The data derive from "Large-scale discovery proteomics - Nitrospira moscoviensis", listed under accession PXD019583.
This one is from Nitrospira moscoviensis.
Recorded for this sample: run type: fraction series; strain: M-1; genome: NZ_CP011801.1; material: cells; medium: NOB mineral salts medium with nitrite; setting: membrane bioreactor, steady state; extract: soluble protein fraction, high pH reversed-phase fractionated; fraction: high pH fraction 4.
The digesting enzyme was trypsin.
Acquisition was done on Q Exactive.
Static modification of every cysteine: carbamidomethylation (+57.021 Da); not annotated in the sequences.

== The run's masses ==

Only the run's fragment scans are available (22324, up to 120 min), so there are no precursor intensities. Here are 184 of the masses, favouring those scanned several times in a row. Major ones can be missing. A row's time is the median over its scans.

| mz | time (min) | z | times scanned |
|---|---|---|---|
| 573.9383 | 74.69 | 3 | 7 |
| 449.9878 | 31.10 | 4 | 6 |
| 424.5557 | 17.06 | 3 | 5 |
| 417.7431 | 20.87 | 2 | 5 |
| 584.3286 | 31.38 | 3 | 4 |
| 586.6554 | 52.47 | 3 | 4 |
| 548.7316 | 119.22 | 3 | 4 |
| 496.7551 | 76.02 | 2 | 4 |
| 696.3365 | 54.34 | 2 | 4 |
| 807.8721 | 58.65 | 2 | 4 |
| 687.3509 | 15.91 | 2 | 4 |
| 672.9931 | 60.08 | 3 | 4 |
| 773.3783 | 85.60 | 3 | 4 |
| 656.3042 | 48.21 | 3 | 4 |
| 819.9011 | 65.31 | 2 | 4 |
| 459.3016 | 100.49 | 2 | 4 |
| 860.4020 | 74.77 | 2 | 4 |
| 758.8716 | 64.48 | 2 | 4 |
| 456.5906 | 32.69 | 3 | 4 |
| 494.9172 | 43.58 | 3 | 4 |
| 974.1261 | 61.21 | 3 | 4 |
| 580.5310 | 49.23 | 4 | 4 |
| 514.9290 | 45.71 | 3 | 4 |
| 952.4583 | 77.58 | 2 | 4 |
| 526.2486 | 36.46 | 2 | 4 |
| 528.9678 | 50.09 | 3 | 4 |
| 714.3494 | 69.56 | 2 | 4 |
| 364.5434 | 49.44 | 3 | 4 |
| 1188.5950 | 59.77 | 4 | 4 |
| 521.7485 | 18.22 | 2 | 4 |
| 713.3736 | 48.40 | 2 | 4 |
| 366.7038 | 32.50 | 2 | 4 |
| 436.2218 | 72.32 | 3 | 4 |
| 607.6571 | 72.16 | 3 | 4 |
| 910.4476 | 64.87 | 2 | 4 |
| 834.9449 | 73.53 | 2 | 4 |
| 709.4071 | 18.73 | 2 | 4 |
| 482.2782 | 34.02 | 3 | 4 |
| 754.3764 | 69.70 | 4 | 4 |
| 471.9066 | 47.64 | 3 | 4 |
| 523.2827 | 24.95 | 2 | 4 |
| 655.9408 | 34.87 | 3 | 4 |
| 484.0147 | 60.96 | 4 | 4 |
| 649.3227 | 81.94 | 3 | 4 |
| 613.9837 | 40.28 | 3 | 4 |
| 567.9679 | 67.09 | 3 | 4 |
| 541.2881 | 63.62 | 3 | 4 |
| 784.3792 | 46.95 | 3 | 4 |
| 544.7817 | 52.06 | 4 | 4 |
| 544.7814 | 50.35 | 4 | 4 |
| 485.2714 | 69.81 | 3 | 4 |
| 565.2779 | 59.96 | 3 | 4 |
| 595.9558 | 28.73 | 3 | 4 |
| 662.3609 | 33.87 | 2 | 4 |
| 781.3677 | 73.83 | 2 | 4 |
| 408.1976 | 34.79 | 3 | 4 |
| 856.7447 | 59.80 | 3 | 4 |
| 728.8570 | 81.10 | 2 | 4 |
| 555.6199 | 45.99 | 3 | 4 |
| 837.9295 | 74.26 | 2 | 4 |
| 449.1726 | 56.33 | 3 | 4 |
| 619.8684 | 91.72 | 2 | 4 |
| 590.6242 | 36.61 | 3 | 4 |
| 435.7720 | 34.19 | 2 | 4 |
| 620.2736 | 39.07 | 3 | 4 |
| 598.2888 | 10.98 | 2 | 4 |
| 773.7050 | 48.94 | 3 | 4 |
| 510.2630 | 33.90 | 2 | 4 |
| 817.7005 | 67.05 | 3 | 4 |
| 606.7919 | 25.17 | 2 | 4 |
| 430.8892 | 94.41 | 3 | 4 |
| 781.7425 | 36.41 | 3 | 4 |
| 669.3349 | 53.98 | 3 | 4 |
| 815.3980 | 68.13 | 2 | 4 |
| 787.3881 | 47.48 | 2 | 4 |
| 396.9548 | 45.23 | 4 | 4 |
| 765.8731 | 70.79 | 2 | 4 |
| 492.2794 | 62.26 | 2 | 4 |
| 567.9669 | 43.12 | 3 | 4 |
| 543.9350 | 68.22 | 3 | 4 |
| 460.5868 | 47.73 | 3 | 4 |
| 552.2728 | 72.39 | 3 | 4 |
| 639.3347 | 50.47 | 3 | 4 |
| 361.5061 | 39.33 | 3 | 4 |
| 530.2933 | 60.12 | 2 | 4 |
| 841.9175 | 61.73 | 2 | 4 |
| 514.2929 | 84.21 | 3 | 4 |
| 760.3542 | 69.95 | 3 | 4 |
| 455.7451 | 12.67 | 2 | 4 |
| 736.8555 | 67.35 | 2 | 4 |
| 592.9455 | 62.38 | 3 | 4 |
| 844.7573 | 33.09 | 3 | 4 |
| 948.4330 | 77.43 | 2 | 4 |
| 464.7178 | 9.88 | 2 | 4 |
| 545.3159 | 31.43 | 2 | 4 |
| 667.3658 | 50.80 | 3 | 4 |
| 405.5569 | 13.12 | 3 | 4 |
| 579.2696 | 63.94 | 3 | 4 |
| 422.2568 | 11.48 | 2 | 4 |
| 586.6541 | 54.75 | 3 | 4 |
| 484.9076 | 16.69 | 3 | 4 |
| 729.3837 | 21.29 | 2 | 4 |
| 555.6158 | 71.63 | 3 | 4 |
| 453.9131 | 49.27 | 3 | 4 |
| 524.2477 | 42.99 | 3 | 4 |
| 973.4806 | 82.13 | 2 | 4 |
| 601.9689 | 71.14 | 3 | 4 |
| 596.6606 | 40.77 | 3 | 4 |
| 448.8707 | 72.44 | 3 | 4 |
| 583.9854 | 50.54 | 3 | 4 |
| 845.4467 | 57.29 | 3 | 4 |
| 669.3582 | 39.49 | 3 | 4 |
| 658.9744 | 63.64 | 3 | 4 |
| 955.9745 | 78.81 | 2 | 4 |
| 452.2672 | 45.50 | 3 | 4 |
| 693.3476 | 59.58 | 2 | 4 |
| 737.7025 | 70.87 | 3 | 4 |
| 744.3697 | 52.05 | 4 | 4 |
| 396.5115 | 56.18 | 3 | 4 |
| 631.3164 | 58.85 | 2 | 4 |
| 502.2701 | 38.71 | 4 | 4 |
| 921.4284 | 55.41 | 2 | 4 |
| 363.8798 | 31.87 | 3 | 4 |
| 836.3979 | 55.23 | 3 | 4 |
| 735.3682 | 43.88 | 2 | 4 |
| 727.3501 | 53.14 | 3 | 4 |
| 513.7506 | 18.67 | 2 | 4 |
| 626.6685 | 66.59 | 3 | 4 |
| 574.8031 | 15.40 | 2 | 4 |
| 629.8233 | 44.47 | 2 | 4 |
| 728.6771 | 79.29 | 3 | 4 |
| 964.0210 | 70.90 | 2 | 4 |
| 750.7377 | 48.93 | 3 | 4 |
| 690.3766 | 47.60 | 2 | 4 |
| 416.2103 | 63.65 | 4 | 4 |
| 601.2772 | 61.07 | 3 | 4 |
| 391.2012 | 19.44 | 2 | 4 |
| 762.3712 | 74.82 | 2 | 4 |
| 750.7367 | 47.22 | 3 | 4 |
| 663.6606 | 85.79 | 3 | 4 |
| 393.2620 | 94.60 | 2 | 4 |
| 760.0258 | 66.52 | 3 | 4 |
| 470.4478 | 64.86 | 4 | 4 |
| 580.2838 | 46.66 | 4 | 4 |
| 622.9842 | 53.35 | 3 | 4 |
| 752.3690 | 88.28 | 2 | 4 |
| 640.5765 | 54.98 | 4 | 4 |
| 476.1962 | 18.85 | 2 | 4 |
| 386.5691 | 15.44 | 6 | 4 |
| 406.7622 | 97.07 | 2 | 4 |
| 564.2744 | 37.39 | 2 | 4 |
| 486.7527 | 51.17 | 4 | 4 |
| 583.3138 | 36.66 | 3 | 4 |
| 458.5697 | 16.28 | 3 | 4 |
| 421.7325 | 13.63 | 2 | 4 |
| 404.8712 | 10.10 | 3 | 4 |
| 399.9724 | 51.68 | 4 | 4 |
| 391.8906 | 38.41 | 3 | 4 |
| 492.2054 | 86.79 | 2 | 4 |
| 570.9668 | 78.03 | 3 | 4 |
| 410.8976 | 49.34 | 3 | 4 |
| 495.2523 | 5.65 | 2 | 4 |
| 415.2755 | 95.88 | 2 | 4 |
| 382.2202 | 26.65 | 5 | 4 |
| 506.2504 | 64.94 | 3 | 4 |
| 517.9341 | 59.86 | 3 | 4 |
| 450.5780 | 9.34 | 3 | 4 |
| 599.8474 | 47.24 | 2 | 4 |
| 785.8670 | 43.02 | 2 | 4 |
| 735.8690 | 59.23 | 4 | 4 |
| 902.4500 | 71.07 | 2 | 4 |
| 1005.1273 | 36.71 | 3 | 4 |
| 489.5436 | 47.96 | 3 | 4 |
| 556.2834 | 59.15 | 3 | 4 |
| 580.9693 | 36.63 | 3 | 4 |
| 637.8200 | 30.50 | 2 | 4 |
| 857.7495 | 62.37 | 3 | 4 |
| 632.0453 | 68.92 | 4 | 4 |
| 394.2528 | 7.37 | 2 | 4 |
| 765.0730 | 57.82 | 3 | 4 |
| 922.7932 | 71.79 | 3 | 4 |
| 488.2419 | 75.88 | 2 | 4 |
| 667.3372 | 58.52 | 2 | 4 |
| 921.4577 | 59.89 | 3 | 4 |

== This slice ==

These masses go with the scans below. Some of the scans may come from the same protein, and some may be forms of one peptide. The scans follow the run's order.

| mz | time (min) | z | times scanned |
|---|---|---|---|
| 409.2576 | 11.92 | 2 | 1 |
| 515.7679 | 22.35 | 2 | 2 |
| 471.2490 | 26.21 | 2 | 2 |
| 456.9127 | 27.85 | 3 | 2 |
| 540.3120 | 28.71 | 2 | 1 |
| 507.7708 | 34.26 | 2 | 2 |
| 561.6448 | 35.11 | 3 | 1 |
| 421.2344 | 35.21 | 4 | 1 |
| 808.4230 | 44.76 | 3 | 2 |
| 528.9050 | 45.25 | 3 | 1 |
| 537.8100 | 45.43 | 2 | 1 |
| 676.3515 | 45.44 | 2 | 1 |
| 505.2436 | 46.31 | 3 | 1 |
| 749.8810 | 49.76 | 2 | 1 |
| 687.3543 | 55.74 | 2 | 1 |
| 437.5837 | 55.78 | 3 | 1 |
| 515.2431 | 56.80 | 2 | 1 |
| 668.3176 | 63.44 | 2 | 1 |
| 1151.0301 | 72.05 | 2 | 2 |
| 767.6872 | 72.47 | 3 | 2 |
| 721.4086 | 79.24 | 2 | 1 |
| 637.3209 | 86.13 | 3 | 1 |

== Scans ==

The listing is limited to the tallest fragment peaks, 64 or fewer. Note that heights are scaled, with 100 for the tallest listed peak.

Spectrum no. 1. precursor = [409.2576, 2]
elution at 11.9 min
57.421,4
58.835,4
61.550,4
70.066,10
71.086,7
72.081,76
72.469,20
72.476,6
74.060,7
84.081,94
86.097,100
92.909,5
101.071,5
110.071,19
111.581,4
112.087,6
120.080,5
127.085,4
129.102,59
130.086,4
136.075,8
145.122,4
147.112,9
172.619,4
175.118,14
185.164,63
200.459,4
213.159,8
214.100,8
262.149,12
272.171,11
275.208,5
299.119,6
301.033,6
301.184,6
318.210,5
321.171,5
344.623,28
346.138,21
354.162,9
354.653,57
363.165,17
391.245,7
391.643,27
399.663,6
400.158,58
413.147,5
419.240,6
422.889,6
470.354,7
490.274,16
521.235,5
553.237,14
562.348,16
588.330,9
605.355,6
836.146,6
Peptide candidates: no reliable match

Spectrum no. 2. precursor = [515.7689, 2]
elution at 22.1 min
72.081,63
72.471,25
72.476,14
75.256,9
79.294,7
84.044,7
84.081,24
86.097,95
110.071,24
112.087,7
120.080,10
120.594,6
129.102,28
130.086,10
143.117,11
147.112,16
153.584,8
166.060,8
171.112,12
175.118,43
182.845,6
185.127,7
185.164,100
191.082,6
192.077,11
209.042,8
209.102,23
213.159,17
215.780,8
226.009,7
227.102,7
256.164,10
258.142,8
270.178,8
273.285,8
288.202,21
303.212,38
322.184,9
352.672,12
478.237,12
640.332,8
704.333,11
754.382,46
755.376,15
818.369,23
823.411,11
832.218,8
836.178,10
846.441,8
Peptide candidates:
#1 LVGGPEGM(ox)VR	firm, 98%
Interpreted peaks: 175.118 y1 | 478.237 y4 | 704.333 y6 | 352.672 y6 2+ | 818.369 y8 | 213.159 b2 | 270.178 b3 | 640.332 y6-CH4SO | 754.382 y8-CH4SO | 185.164 a2 | 227.102 internal-PE | 72.081 Imm-V | 84.044 Imm-E-H2O | 86.097 Imm-L/I | 112.087 Imm-R-NH3

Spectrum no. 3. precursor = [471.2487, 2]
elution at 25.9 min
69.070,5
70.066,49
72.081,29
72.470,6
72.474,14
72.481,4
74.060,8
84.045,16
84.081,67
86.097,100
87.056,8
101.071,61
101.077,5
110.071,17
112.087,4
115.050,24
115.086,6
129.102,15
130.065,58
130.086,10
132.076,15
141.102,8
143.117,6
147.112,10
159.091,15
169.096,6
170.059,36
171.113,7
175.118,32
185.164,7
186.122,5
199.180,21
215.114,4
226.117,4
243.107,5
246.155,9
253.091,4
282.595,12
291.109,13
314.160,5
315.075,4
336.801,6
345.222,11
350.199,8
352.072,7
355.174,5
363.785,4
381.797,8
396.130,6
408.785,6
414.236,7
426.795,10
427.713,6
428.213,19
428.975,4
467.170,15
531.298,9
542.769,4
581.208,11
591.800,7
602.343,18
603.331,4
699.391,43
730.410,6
Peptide candidates:
#1 GGQPAWVAR	firm, 99%
Interpreted peaks: 175.118 y1 | 246.155 y2 | 345.222 y3 | 531.298 y4 | 602.343 y5 | 699.391 y6 | 350.199 y6 2+ | 115.050 b2 | 243.107 b3 | 87.056 a2 | 215.114 a3 | 355.174 internal-PAW | 70.066 Imm-P | 72.081 Imm-V | 84.045 Imm-Q-NH3 | 101.071 Imm-Q | 112.087 Imm-R-NH3 | 159.091 Imm-W

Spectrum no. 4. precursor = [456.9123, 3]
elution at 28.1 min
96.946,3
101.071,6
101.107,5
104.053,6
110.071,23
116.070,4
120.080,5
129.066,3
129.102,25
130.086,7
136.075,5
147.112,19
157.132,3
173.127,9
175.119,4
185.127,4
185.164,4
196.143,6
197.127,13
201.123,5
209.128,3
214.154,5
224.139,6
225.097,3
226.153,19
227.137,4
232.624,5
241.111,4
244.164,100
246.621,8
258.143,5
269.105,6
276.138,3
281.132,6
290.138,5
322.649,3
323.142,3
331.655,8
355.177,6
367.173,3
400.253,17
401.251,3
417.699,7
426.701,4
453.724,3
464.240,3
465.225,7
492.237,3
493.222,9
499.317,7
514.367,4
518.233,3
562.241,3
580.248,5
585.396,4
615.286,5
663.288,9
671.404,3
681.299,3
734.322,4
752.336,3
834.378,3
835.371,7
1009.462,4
Peptide candidates:
#1 QIMHSTATVGVPK	good, 90%
Interpreted peaks: 147.112 y1 | 244.164 y2 | 400.253 y4 | 499.317 y5 | 671.404 y7 | 129.102 y1-H2O | 130.086 y1-NH3 | 226.153 y2-H2O | 227.137 y2-NH3 | 224.139 b2-H2O | 355.177 b3-H2O | 492.237 b4-H2O | 493.222 b4-NH3 | 246.621 b4-H2O 2+ | 580.248 b5-NH3 | 290.138 b5-H2O 2+ | 681.299 b6-NH3 | 752.336 b7-NH3 | 426.701 b8-H2O 2+ | 1009.462 b10-NH3 | 101.071 a1 | 214.154 a2 | 173.127 internal-TV-CO | 197.127 internal-VP | 201.123 internal-TV | 225.097 internal-HS | 241.111 internal-MH-CO | 258.143 internal-TVG | 269.105 internal-MH | 101.107 Imm-K | 104.053 Imm-M | 110.071 Imm-H

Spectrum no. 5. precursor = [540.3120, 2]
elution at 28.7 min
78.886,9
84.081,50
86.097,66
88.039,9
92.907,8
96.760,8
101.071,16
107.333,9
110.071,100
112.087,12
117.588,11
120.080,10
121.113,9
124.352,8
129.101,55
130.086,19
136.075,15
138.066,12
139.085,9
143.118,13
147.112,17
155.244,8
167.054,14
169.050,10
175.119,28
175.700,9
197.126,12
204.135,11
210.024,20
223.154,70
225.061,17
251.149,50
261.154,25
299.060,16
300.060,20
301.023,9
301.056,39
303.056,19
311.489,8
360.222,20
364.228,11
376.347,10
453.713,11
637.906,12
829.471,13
Peptide candidates:
#1 HIILQDVGGK	firm, 99%
Interpreted peaks: 147.112 y1 | 204.135 y2 | 261.154 y3 | 360.222 y4 | 829.471 y8 | 251.149 b2 | 364.228 b3 | 129.101 y1-H2O | 130.086 y1-NH3 | 223.154 a2 | 84.081 Imm-K-NH3 | 86.097 Imm-L/I | 88.039 Imm-D | 101.071 Imm-Q | 110.071 Imm-H

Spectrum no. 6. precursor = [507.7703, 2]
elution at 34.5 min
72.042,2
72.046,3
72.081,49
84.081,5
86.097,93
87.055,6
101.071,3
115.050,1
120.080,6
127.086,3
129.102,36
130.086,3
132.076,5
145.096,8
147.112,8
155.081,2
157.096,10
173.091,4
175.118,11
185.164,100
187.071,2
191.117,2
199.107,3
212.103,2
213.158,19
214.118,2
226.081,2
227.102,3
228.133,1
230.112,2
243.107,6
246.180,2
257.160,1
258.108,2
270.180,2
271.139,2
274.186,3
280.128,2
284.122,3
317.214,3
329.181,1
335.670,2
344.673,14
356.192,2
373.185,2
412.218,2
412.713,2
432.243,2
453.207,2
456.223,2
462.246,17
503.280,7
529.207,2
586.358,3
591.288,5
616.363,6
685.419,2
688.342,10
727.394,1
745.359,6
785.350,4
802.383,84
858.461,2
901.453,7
Compared with scan 2, this peptide measures about 16.00 Da lighter. Recurring here: that scan's b2, b3 and y1. Moved by the same mass, divided by the ion's charge: scan 2's y4 to 462.246, y6 to 688.342, y6 2+ to 344.673, y8 to 802.383.
Peptide candidates:
#1 LVGGPEGMVR	firm, 99%
Interpreted peaks: 175.118 y1 | 274.186 y2 | 462.246 y4 | 591.288 y5 | 688.342 y6 | 344.673 y6 2+ | 745.359 y7 | 373.185 y7 2+ | 802.383 y8 | 901.453 y9 | 213.158 b2 | 270.180 b3 | 257.160 y2-NH3 | 335.670 y6-H2O 2+ | 785.350 y8-NH3 | 185.164 a2 | 87.055 internal-GG-CO | 115.050 internal-GG | 127.086 internal-GP-CO | 155.081 internal-GP | 187.071 internal-EG | 199.107 internal-PE-CO | 212.103 internal-GGP | 214.118 internal-VGG | 227.102 internal-PE | 284.122 internal-GPE | 72.081 Imm-V | 86.097 Imm-L/I
Looks chimeric with: GVNQLADAVK/2 at m/z 507.78, with 147.112 y1 | 157.096 b2 | 246.180 y2 | 271.139 b3 | 317.214 y3 | 432.243 y4 | 503.280 y5 | 616.363 y6 | 858.461 y8

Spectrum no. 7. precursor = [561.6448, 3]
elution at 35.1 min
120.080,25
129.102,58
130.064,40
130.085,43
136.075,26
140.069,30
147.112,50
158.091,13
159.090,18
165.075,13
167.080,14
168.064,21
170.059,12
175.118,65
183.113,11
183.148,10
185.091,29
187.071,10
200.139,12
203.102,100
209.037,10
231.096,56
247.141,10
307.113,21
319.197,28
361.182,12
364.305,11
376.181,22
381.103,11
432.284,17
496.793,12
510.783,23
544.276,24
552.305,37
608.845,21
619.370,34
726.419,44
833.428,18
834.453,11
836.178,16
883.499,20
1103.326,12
Peptide candidates:
#1 TEVDNRVVTVHLTAK isolated at M+1	good, 90%
Interpreted peaks: 147.112 y1 | 319.197 y3 | 432.284 y4 | 619.370 y11 2+ | 726.419 y13 2+ | 231.096 b2 | 129.102 y1-H2O | 130.085 y1-NH3 | 200.139 y2-H2O | 552.305 y5-NH3 | 203.102 a2

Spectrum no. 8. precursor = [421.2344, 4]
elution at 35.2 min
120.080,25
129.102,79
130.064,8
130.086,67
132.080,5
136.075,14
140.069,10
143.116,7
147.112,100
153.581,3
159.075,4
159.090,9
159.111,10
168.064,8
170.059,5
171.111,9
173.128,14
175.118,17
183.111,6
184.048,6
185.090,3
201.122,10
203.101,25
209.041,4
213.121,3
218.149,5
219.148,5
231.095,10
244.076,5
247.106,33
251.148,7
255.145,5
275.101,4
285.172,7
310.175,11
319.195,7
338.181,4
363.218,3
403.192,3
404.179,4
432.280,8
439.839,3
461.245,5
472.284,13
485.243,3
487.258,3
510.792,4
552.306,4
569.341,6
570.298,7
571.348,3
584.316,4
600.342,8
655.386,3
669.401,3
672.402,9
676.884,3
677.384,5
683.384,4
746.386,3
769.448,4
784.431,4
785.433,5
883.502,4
Peptide candidates:
#1 TEVDNRVVTVHLTAK	firm, 99%
Interpreted peaks: 147.112 y1 | 218.149 y2 | 319.195 y3 | 432.280 y4 | 569.341 y5 | 285.172 y5 2+ | 769.448 y7 | 676.884 y12 2+ | 231.095 b2 | 129.102 y1-H2O | 130.086 y1-NH3 | 201.122 y2-NH3 | 552.306 y5-NH3 | 203.101 a2 | 338.181 internal-TVH | 485.243 internal-VDNR | 677.384 y12 2+ isotope

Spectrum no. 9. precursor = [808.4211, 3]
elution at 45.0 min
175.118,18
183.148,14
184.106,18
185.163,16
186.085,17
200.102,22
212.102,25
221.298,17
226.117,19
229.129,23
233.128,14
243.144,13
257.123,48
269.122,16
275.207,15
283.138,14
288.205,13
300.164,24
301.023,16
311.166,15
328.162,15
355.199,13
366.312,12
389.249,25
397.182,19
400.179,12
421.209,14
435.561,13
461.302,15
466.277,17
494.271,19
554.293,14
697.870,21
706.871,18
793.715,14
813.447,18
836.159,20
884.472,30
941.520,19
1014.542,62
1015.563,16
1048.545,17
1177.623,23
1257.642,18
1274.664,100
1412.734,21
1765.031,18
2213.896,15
Peptide candidates:
#1 AGAGANTIAATIHPYPTQAEVNKK	good, 90%
Interpreted peaks: 275.207 y2 | 389.249 y3 | 1014.542 y9 | 1177.623 y10 | 1274.664 y11 | 813.447 y14 2+ | 884.472 y16 2+ | 1048.545 y19 2+ | 200.102 b3 | 257.123 b4 | 328.162 b5 | 1257.642 y11-NH3 | 697.870 y12-NH3 2+ | 229.129 a4 | 300.164 a5 | 186.085 internal-AN | 243.144 internal-NK

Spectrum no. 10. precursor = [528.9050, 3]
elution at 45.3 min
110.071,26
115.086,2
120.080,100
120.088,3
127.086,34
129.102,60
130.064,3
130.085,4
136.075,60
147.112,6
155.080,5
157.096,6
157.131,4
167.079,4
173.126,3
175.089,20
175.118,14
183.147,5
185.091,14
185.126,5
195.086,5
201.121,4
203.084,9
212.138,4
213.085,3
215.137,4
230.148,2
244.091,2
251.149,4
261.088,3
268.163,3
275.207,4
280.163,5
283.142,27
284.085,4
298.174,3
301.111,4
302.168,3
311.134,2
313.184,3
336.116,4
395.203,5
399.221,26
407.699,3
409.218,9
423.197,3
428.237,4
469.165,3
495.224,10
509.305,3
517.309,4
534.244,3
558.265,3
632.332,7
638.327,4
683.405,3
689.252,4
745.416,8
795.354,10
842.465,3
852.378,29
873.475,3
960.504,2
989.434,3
Peptide candidates:
#1 FYGDLHGPSSDAYR	good, 90%
Interpreted peaks: 175.118 y1 | 409.218 y3 | 795.354 y7 | 852.378 y8 | 989.434 y9 | 495.224 y9 2+ | 311.134 b2 | 283.142 a2 | 127.086 internal-GP-CO | 155.080 internal-GP | 157.096 internal-PS-CO | 167.079 internal-PS-H2O | 185.091 internal-PS | 195.086 internal-HG | 251.149 internal-LH | 336.116 internal-YGD | 423.197 internal-GDLH | 110.071 Imm-H | 120.080 Imm-F | 136.075 Imm-Y

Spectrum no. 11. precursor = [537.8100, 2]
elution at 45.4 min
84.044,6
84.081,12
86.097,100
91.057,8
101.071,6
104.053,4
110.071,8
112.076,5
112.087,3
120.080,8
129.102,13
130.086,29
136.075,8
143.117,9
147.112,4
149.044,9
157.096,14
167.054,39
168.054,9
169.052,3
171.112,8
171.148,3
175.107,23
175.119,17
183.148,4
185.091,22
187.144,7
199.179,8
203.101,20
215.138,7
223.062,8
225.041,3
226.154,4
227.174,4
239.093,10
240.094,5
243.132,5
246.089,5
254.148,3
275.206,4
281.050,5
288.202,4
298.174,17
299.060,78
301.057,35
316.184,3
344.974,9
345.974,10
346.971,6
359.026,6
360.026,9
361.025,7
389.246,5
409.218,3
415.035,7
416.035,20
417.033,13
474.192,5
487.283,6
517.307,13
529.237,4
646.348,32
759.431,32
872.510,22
Peptide candidates:
#1 TTLLEQTIR	firm, 99%
Interpreted peaks: 175.119 y1 | 288.202 y2 | 389.246 y3 | 517.307 y4 | 646.348 y5 | 759.431 y6 | 872.510 y7 | 487.283 y8 2+ | 203.101 b2 | 316.184 b3 | 185.091 b2-H2O | 298.174 b3-H2O | 175.107 a2 | 84.044 Imm-E-H2O | 86.097 Imm-L/I | 101.071 Imm-Q | 112.087 Imm-R-NH3

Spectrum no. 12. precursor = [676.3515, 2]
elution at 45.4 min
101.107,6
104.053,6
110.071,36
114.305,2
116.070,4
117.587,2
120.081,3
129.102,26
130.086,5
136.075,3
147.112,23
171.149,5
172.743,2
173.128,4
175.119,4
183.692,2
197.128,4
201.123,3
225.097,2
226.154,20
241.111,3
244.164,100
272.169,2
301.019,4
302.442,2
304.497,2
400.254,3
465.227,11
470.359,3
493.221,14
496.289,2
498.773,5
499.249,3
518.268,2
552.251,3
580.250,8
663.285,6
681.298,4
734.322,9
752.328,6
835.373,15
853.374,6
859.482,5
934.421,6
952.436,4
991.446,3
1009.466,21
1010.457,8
Compared with scan 4, this peptide measures about 17.03 Da lighter. The peaks in common include that scan's y1, y2 and y4.
Peptide candidates:
#1 (pyro)-QIMHSTATVGVPK	firm, 99%
Interpreted peaks: 147.112 y1 | 244.164 y2 | 400.254 y4 | 859.482 y9 | 498.773 y10 2+ | 493.221 b4 | 580.250 b5 | 681.298 b6 | 752.328 b7 | 853.374 b8 | 1009.466 b10 | 129.102 y1-H2O | 130.086 y1-NH3 | 226.154 y2-H2O | 663.285 b6-H2O | 734.322 b7-H2O | 835.373 b8-H2O | 197.128 a2 | 465.227 a4 | 173.128 internal-TV-CO | 201.123 internal-TV | 225.097 internal-HS | 101.107 Imm-K | 104.053 Imm-M | 110.071 Imm-H

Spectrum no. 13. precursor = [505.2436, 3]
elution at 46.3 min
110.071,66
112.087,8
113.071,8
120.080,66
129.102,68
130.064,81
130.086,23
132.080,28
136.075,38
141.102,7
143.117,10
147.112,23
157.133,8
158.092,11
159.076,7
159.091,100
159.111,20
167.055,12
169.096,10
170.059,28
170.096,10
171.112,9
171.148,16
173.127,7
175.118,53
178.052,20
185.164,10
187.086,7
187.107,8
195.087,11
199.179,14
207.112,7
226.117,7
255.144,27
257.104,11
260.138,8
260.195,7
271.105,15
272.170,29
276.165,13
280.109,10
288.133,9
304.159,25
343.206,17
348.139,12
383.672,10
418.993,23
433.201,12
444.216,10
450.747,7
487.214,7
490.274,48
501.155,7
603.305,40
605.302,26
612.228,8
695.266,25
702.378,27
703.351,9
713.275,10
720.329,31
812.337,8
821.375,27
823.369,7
Peptide candidates:
#1 HGCWATVVVAEER	firm, 99%
Interpreted peaks: 175.118 y1 | 304.159 y2 | 433.201 y3 | 603.305 y5 | 702.378 y6 | 195.087 b2 | 271.105 b4 2+ | 612.228 b5 | 713.275 b6 | 812.337 b7 | 158.092 y1-NH3 | 487.214 y4-NH3 | 695.266 b6-H2O | 348.139 b6-H2O 2+ | 110.071 Imm-H | 112.087 Imm-R-NH3 | 159.091 Imm-W
Looks chimeric with: WTDDFAPR/2 at m/z 504.23, with 272.170 y2 | 288.133 b2 | 343.206 y3 | 490.274 y4 | 605.302 y5 | 720.329 y6 | 821.375 y7

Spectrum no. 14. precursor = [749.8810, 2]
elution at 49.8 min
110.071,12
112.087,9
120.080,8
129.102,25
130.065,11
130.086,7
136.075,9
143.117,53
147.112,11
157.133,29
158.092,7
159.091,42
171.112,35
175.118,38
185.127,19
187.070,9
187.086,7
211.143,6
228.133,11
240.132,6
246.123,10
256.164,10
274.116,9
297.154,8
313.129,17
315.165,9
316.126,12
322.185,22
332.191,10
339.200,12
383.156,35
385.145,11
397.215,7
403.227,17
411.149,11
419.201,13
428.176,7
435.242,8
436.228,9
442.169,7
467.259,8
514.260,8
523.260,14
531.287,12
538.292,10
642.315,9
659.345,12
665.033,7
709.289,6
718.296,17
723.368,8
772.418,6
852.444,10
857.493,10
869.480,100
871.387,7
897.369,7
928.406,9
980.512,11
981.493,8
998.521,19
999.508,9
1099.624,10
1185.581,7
Peptide candidates:
#1 AVGSWEPLQQAGQK	firm, 99%
Interpreted peaks: 147.112 y1 | 332.191 y3 | 403.227 y4 | 531.287 y5 | 659.345 y6 | 869.480 y8 | 435.242 y8 2+ | 998.521 y9 | 171.112 b2 | 228.133 b3 | 315.165 b4 | 129.102 y1-H2O | 130.086 y1-NH3 | 514.260 y5-NH3 | 642.315 y6-NH3 | 980.512 y9-H2O | 981.493 y9-NH3 | 297.154 b4-H2O | 143.117 a2 | 211.143 internal-PL | 246.123 internal-SW-CO | 274.116 internal-SW | 316.126 internal-WE | 339.200 internal-PLQ | 467.259 internal-PLQQ | 538.292 internal-PLQQA | 159.091 Imm-W

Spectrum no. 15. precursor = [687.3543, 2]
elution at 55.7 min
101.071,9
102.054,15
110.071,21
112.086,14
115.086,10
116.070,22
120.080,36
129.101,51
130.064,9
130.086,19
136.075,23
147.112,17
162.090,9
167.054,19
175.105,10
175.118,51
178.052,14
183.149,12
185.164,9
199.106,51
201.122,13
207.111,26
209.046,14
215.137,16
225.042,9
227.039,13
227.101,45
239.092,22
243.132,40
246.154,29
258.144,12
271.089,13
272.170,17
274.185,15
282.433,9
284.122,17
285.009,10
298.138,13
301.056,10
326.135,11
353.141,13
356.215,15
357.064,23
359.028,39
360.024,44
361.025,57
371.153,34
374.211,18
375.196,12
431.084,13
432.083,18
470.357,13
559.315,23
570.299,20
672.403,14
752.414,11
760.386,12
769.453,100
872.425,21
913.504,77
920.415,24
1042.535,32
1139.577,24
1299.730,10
Peptide candidates:
#1 FSPEGSPIALEAR	firm, 99%
Interpreted peaks: 175.118 y1 | 246.154 y2 | 375.196 y3 | 559.315 y5 | 672.403 y6 | 769.453 y7 | 913.504 y9 | 1042.535 y10 | 570.299 y11 2+ | 207.111 a2 | 284.122 internal-PEG | 371.153 internal-SPEG | 102.054 Imm-E | 112.086 Imm-R-NH3 | 120.080 Imm-F

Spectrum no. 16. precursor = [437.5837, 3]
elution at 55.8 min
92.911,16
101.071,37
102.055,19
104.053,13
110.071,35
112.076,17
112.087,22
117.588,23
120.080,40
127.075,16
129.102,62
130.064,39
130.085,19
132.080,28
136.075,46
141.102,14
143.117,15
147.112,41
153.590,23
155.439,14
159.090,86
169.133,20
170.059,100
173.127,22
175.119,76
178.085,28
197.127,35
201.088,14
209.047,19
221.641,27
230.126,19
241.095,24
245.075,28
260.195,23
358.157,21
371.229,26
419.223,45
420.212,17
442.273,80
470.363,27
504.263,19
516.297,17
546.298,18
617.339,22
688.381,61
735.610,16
Peptide candidates:
#1 SLQLQGEIPVAR	good, 90%
Interpreted peaks: 175.119 y1 | 221.641 y4 2+ | 442.273 b4 | 173.127 a2 | 101.071 Imm-Q | 102.055 Imm-E | 112.087 Imm-R-NH3

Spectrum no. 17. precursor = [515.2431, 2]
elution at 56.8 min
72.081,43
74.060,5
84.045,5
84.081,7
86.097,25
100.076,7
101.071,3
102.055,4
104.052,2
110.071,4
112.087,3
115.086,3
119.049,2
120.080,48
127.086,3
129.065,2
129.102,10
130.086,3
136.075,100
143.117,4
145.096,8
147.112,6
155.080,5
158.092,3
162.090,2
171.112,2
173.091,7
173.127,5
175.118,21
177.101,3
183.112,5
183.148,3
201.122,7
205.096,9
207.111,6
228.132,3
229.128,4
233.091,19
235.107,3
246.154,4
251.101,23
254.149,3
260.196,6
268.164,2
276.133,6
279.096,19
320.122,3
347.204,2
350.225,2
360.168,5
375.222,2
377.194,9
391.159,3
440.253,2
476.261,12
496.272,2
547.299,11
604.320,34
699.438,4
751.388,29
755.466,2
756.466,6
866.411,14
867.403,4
Peptide candidates:
#1 YDFGAVMAR	firm, 99%
Interpreted peaks: 175.118 y1 | 246.154 y2 | 377.194 y3 | 476.261 y4 | 547.299 y5 | 604.320 y6 | 751.388 y7 | 866.411 y8 | 279.096 b2 | 158.092 y1-NH3 | 229.128 y2-NH3 | 360.168 y3-NH3 | 251.101 a2 | 101.071 internal-GA-CO | 129.065 internal-GA | 143.117 internal-AV-CO | 171.112 internal-AV | 177.101 internal-FG-CO | 205.096 internal-FG | 228.132 internal-GAV | 276.133 internal-FGA | 320.122 internal-DFG | 391.159 internal-DFGA | 72.081 Imm-V | 104.052 Imm-M | 112.087 Imm-R-NH3 | 120.080 Imm-F | 136.075 Imm-Y

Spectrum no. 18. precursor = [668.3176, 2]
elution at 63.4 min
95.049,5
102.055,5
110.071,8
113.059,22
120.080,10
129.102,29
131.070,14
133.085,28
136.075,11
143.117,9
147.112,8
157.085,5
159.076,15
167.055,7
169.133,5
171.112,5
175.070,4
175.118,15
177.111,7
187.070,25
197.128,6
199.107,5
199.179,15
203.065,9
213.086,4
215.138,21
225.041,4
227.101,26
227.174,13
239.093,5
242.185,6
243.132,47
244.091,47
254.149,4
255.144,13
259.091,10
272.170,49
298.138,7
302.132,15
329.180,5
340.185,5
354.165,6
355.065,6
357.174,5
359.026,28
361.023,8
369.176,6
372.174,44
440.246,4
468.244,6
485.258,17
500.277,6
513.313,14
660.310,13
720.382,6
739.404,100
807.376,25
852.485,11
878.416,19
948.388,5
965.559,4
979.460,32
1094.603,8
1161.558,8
Peptide candidates:
#1 DAGLTAFCVEPR	firm, 99%
Interpreted peaks: 175.118 y1 | 272.170 y2 | 500.277 y4 | 660.310 y5 | 807.376 y6 | 878.416 y7 | 979.460 y8 | 187.070 b2 | 244.091 b3 | 357.174 b4 | 255.144 y2-NH3 | 159.076 a2 | 329.180 a4 | 102.055 Imm-E | 120.080 Imm-F
Looks chimeric with: IEELIPEAAVPR/2 at m/z 668.87, with 243.132 b2 | 372.174 b3 | 485.258 b4 | 513.313 y5 | 739.404 y7 | 852.485 y8

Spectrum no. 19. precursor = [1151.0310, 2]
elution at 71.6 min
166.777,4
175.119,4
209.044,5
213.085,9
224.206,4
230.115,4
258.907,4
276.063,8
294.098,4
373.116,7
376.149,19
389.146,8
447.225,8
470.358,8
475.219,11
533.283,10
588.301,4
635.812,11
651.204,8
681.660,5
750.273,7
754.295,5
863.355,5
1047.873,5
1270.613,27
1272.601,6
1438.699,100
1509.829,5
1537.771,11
Peptide candidates:
#1 IDCPDYVPAPPSQAQEAWTR	good, 90%
Interpreted peaks: 175.119 y1 | 533.283 y4 | 1270.613 y11 | 635.812 y11 2+ | 1438.699 y13 | 1537.771 y14 | 389.146 b3 | 863.355 b7 | 213.085 internal-PD | 276.063 internal-DC | 373.116 internal-DCP | 376.149 internal-PDY | 475.219 internal-PDYV

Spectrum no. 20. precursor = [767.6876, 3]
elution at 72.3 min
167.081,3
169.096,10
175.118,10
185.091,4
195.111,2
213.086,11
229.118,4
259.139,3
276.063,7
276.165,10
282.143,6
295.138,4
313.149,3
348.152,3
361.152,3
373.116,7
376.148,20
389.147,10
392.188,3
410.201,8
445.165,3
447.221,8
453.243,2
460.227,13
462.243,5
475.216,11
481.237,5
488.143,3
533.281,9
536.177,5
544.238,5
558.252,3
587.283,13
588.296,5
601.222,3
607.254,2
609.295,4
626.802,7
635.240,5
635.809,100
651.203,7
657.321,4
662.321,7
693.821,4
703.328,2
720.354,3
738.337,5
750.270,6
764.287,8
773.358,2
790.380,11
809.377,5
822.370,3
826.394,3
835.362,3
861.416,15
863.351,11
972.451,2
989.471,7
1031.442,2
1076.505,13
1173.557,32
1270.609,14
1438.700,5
Same neutral mass as scan 19, in a different charge state. The peaks in common include scan 19's b3, b7, y1, y4, y11, y11 2+ and y13.
Peptide candidates:
#1 IDCPDYVPAPPSQAQEAWTR	firm, 99%
Interpreted peaks: 175.118 y1 | 276.165 y2 | 462.243 y3 | 533.281 y4 | 662.321 y5 | 790.380 y6 | 861.416 y7 | 989.471 y8 | 1076.505 y9 | 1173.557 y10 | 587.283 y10 2+ | 1270.609 y11 | 635.809 y11 2+ | 1438.700 y13 | 229.118 b2 | 389.147 b3 | 601.222 b5 | 764.287 b6 | 863.351 b7 | 1031.442 b9 | 259.139 y2-NH3 | 773.358 y6-NH3 | 972.451 y8-NH3 | 626.802 y11-H2O 2+ | 361.152 a3 | 835.362 a7 | 167.081 internal-PS-H2O | 169.096 internal-PA | 185.091 internal-PS | 195.111 internal-PP | 213.086 internal-PD | 276.063 internal-DC | 282.143 internal-PPS | 295.138 internal-PSQ-H2O | 313.149 internal-PSQ | 373.116 internal-DCP | 376.148 internal-PDY | 410.201 internal-PPSQ | 475.216 internal-PDYV | 481.237 internal-PPSQA | 488.143 internal-DCPD | 536.177 internal-CPDY | 609.295 internal-PPSQAQ

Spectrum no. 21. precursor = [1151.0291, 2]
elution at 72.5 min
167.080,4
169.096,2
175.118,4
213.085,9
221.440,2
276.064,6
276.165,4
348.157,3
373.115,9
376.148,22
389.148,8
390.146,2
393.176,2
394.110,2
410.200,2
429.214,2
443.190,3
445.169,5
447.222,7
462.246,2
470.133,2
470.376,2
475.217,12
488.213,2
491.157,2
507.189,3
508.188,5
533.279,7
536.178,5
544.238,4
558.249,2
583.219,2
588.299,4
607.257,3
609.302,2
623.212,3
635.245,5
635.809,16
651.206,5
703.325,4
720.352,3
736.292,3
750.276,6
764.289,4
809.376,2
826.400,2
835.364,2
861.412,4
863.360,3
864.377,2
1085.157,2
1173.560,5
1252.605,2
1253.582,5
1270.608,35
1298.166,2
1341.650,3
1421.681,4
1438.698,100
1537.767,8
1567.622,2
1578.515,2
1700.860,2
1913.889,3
The same neutral mass as scan 20, at another charge and at about the same time. The peaks in common include that scan's y2, y3, y4, y7, y10, y11, y11 2+ and y13.
Peptide candidates:
#1 IDCPDYVPAPPSQAQEAWTR	firm, 99%
Interpreted peaks: 175.118 y1 | 276.165 y2 | 462.246 y3 | 533.279 y4 | 861.412 y7 | 1173.560 y10 | 1270.608 y11 | 635.809 y11 2+ | 1341.650 y12 | 1438.698 y13 | 1537.767 y14 | 389.148 b3 | 764.289 b6 | 863.360 b7 | 1252.605 y11-H2O | 1253.582 y11-NH3 | 1421.681 y13-NH3 | 583.219 b5-H2O | 736.292 a6 | 835.364 a7 | 169.096 internal-PA | 213.085 internal-PD | 276.064 internal-DC | 373.115 internal-DCP | 376.148 internal-PDY | 410.200 internal-PPSQ | 475.217 internal-PDYV | 488.213 internal-EAWT | 536.178 internal-CPDY

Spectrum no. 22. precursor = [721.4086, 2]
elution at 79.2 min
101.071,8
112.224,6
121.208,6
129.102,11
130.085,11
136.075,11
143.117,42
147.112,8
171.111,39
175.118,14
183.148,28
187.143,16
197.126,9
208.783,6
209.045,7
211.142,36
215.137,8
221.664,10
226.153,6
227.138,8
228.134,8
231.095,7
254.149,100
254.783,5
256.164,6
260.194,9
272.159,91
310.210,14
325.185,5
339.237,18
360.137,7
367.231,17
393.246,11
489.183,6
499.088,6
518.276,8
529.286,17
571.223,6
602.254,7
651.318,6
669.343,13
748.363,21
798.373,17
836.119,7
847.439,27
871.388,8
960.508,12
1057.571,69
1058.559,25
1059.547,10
Peptide candidates:
#1 GLTLPLVTEEELK	firm, 99%
Interpreted peaks: 147.112 y1 | 260.194 y2 | 518.276 y4 | 748.363 y6 | 847.439 y7 | 960.508 y8 | 1057.571 y9 | 529.286 y9 2+ | 171.111 b2 | 272.159 b3 | 129.102 y1-H2O | 130.085 y1-NH3 | 254.149 b3-H2O | 367.231 b4-H2O | 143.117 a2 | 183.148 internal-LP-CO | 187.143 internal-LT-CO | 197.126 internal-LT-H2O | 211.142 internal-LP | 215.137 internal-LT | 231.095 internal-TE | 310.210 internal-PLV | 360.137 internal-TEE | 669.343 internal-PLVTEE

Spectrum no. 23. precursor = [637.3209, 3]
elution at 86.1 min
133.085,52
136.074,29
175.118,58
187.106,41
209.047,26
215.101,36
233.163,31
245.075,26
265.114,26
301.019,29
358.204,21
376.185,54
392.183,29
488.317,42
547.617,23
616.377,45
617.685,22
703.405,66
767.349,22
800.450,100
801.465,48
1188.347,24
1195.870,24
Peptide candidates:
#1 LFDVEYVDEPSQSLIR	good, 90%
Interpreted peaks: 175.118 y1 | 488.317 y4 | 616.377 y5 | 703.405 y6 | 800.450 y7 | 376.185 b3 | 767.349 b6 | 233.163 a2 | 187.106 internal-DV-CO | 215.101 internal-DV | 245.075 internal-DE | 136.074 Imm-Y

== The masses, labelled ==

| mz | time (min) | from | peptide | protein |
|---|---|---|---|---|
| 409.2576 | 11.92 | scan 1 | no label | - |
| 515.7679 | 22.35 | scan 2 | LVGGPEGM(ox)VR | Glutathionylspermidine synthase pre-ATP-grasp-like domain-containing protein (A0A0K2GHR0) |
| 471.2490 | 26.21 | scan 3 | GGQPAWVAR | Glutathionylspermidine synthase pre-ATP-grasp-like domain-containing protein (A0A0K2GHR0) |
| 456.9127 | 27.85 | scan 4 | QIMHSTATVGVPK | moeB |
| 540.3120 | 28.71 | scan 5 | HIILQDVGGK | moeB |
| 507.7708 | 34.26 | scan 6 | LVGGPEGMVR | Glutathionylspermidine synthase pre-ATP-grasp-like domain-containing protein (A0A0K2GHR0) |
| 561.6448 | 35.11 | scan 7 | TEVDNRVVTVHLTAK isolated at M+1 | Transcriptional regulator, MarR family (A0A0K2GGW6) |
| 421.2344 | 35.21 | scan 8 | TEVDNRVVTVHLTAK | Transcriptional regulator, MarR family (A0A0K2GGW6) |
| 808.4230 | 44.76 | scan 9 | AGAGANTIAATIHPYPTQAEVNKK | Putative Mercuric reductase (A0A0K2G917) |
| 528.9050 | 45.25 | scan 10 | FYGDLHGPSSDAYR | Glutathionylspermidine synthase pre-ATP-grasp-like domain-containing protein (A0A0K2GHR0) |
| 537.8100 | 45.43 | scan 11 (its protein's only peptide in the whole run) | TTLLEQTIR | hypB (rests on one peptide) |
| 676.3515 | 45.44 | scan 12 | (pyro)-QIMHSTATVGVPK | moeB |
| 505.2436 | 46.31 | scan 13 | HGCWATVVVAEER | Uncharacterized protein (A0A0K2GDC0) |
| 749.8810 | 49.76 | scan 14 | AVGSWEPLQQAGQK | Glutathionylspermidine synthase pre-ATP-grasp-like domain-containing protein (A0A0K2GHR0) |
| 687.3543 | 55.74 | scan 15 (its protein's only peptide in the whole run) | FSPEGSPIALEAR | histidine kinase (A0A0K2GAE7) (rests on one peptide) |
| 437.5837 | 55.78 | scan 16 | SLQLQGEIPVAR | Transcriptional regulator, MarR family (A0A0K2GGW6) |
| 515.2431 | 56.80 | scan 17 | YDFGAVMAR | Putative Mercuric reductase (A0A0K2G917) |
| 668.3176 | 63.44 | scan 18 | DAGLTAFCVEPR | Glutathionylspermidine synthase pre-ATP-grasp-like domain-containing protein (A0A0K2GHR0) |
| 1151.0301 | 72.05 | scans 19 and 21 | IDCPDYVPAPPSQAQEAWTR | Transcriptional regulator, MarR family (A0A0K2GGW6) |
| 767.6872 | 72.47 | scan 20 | IDCPDYVPAPPSQAQEAWTR | Transcriptional regulator, MarR family (A0A0K2GGW6) |
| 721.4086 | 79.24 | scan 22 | GLTLPLVTEEELK | HlyC/CorC family transporter (A0A0K2GCM9) |
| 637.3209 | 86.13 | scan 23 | LFDVEYVDEPSQSLIR | Glutathionylspermidine synthase pre-ATP-grasp-like domain-containing protein (A0A0K2GHR0) |

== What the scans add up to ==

- Scans 2, 3, 6, 10, 14, 18 and 23: 6 peptides of Glutathionylspermidine synthase pre-ATP-grasp-like domain-containing protein (NITMOv2_4077, A0A0K2GHR0). These scans cover residues 92-100, 159-182, 223-234, 354-367 and 425-440 of its 491 residues.
- Scans 4, 5 and 12: 2 peptides of Molybdopterin-synthase adenylyltransferase (moeB, A0A0K2GDY5). These scans cover residues 14-23 and 73-85 of its 267 residues.
- Scans 7, 8, 16, 19, 20 and 21: 3 peptides of Transcriptional regulator, MarR family (NITMOv2_3818, A0A0K2GGW6). These scans cover residues 93-107, 147-158 and 194-213 of its 220 residues.
- Scans 9 and 17: 2 peptides of Putative Mercuric reductase (NITMOv2_1011, A0A0K2G917). These scans cover residues 111-119 and 467-490 of its 517 residues.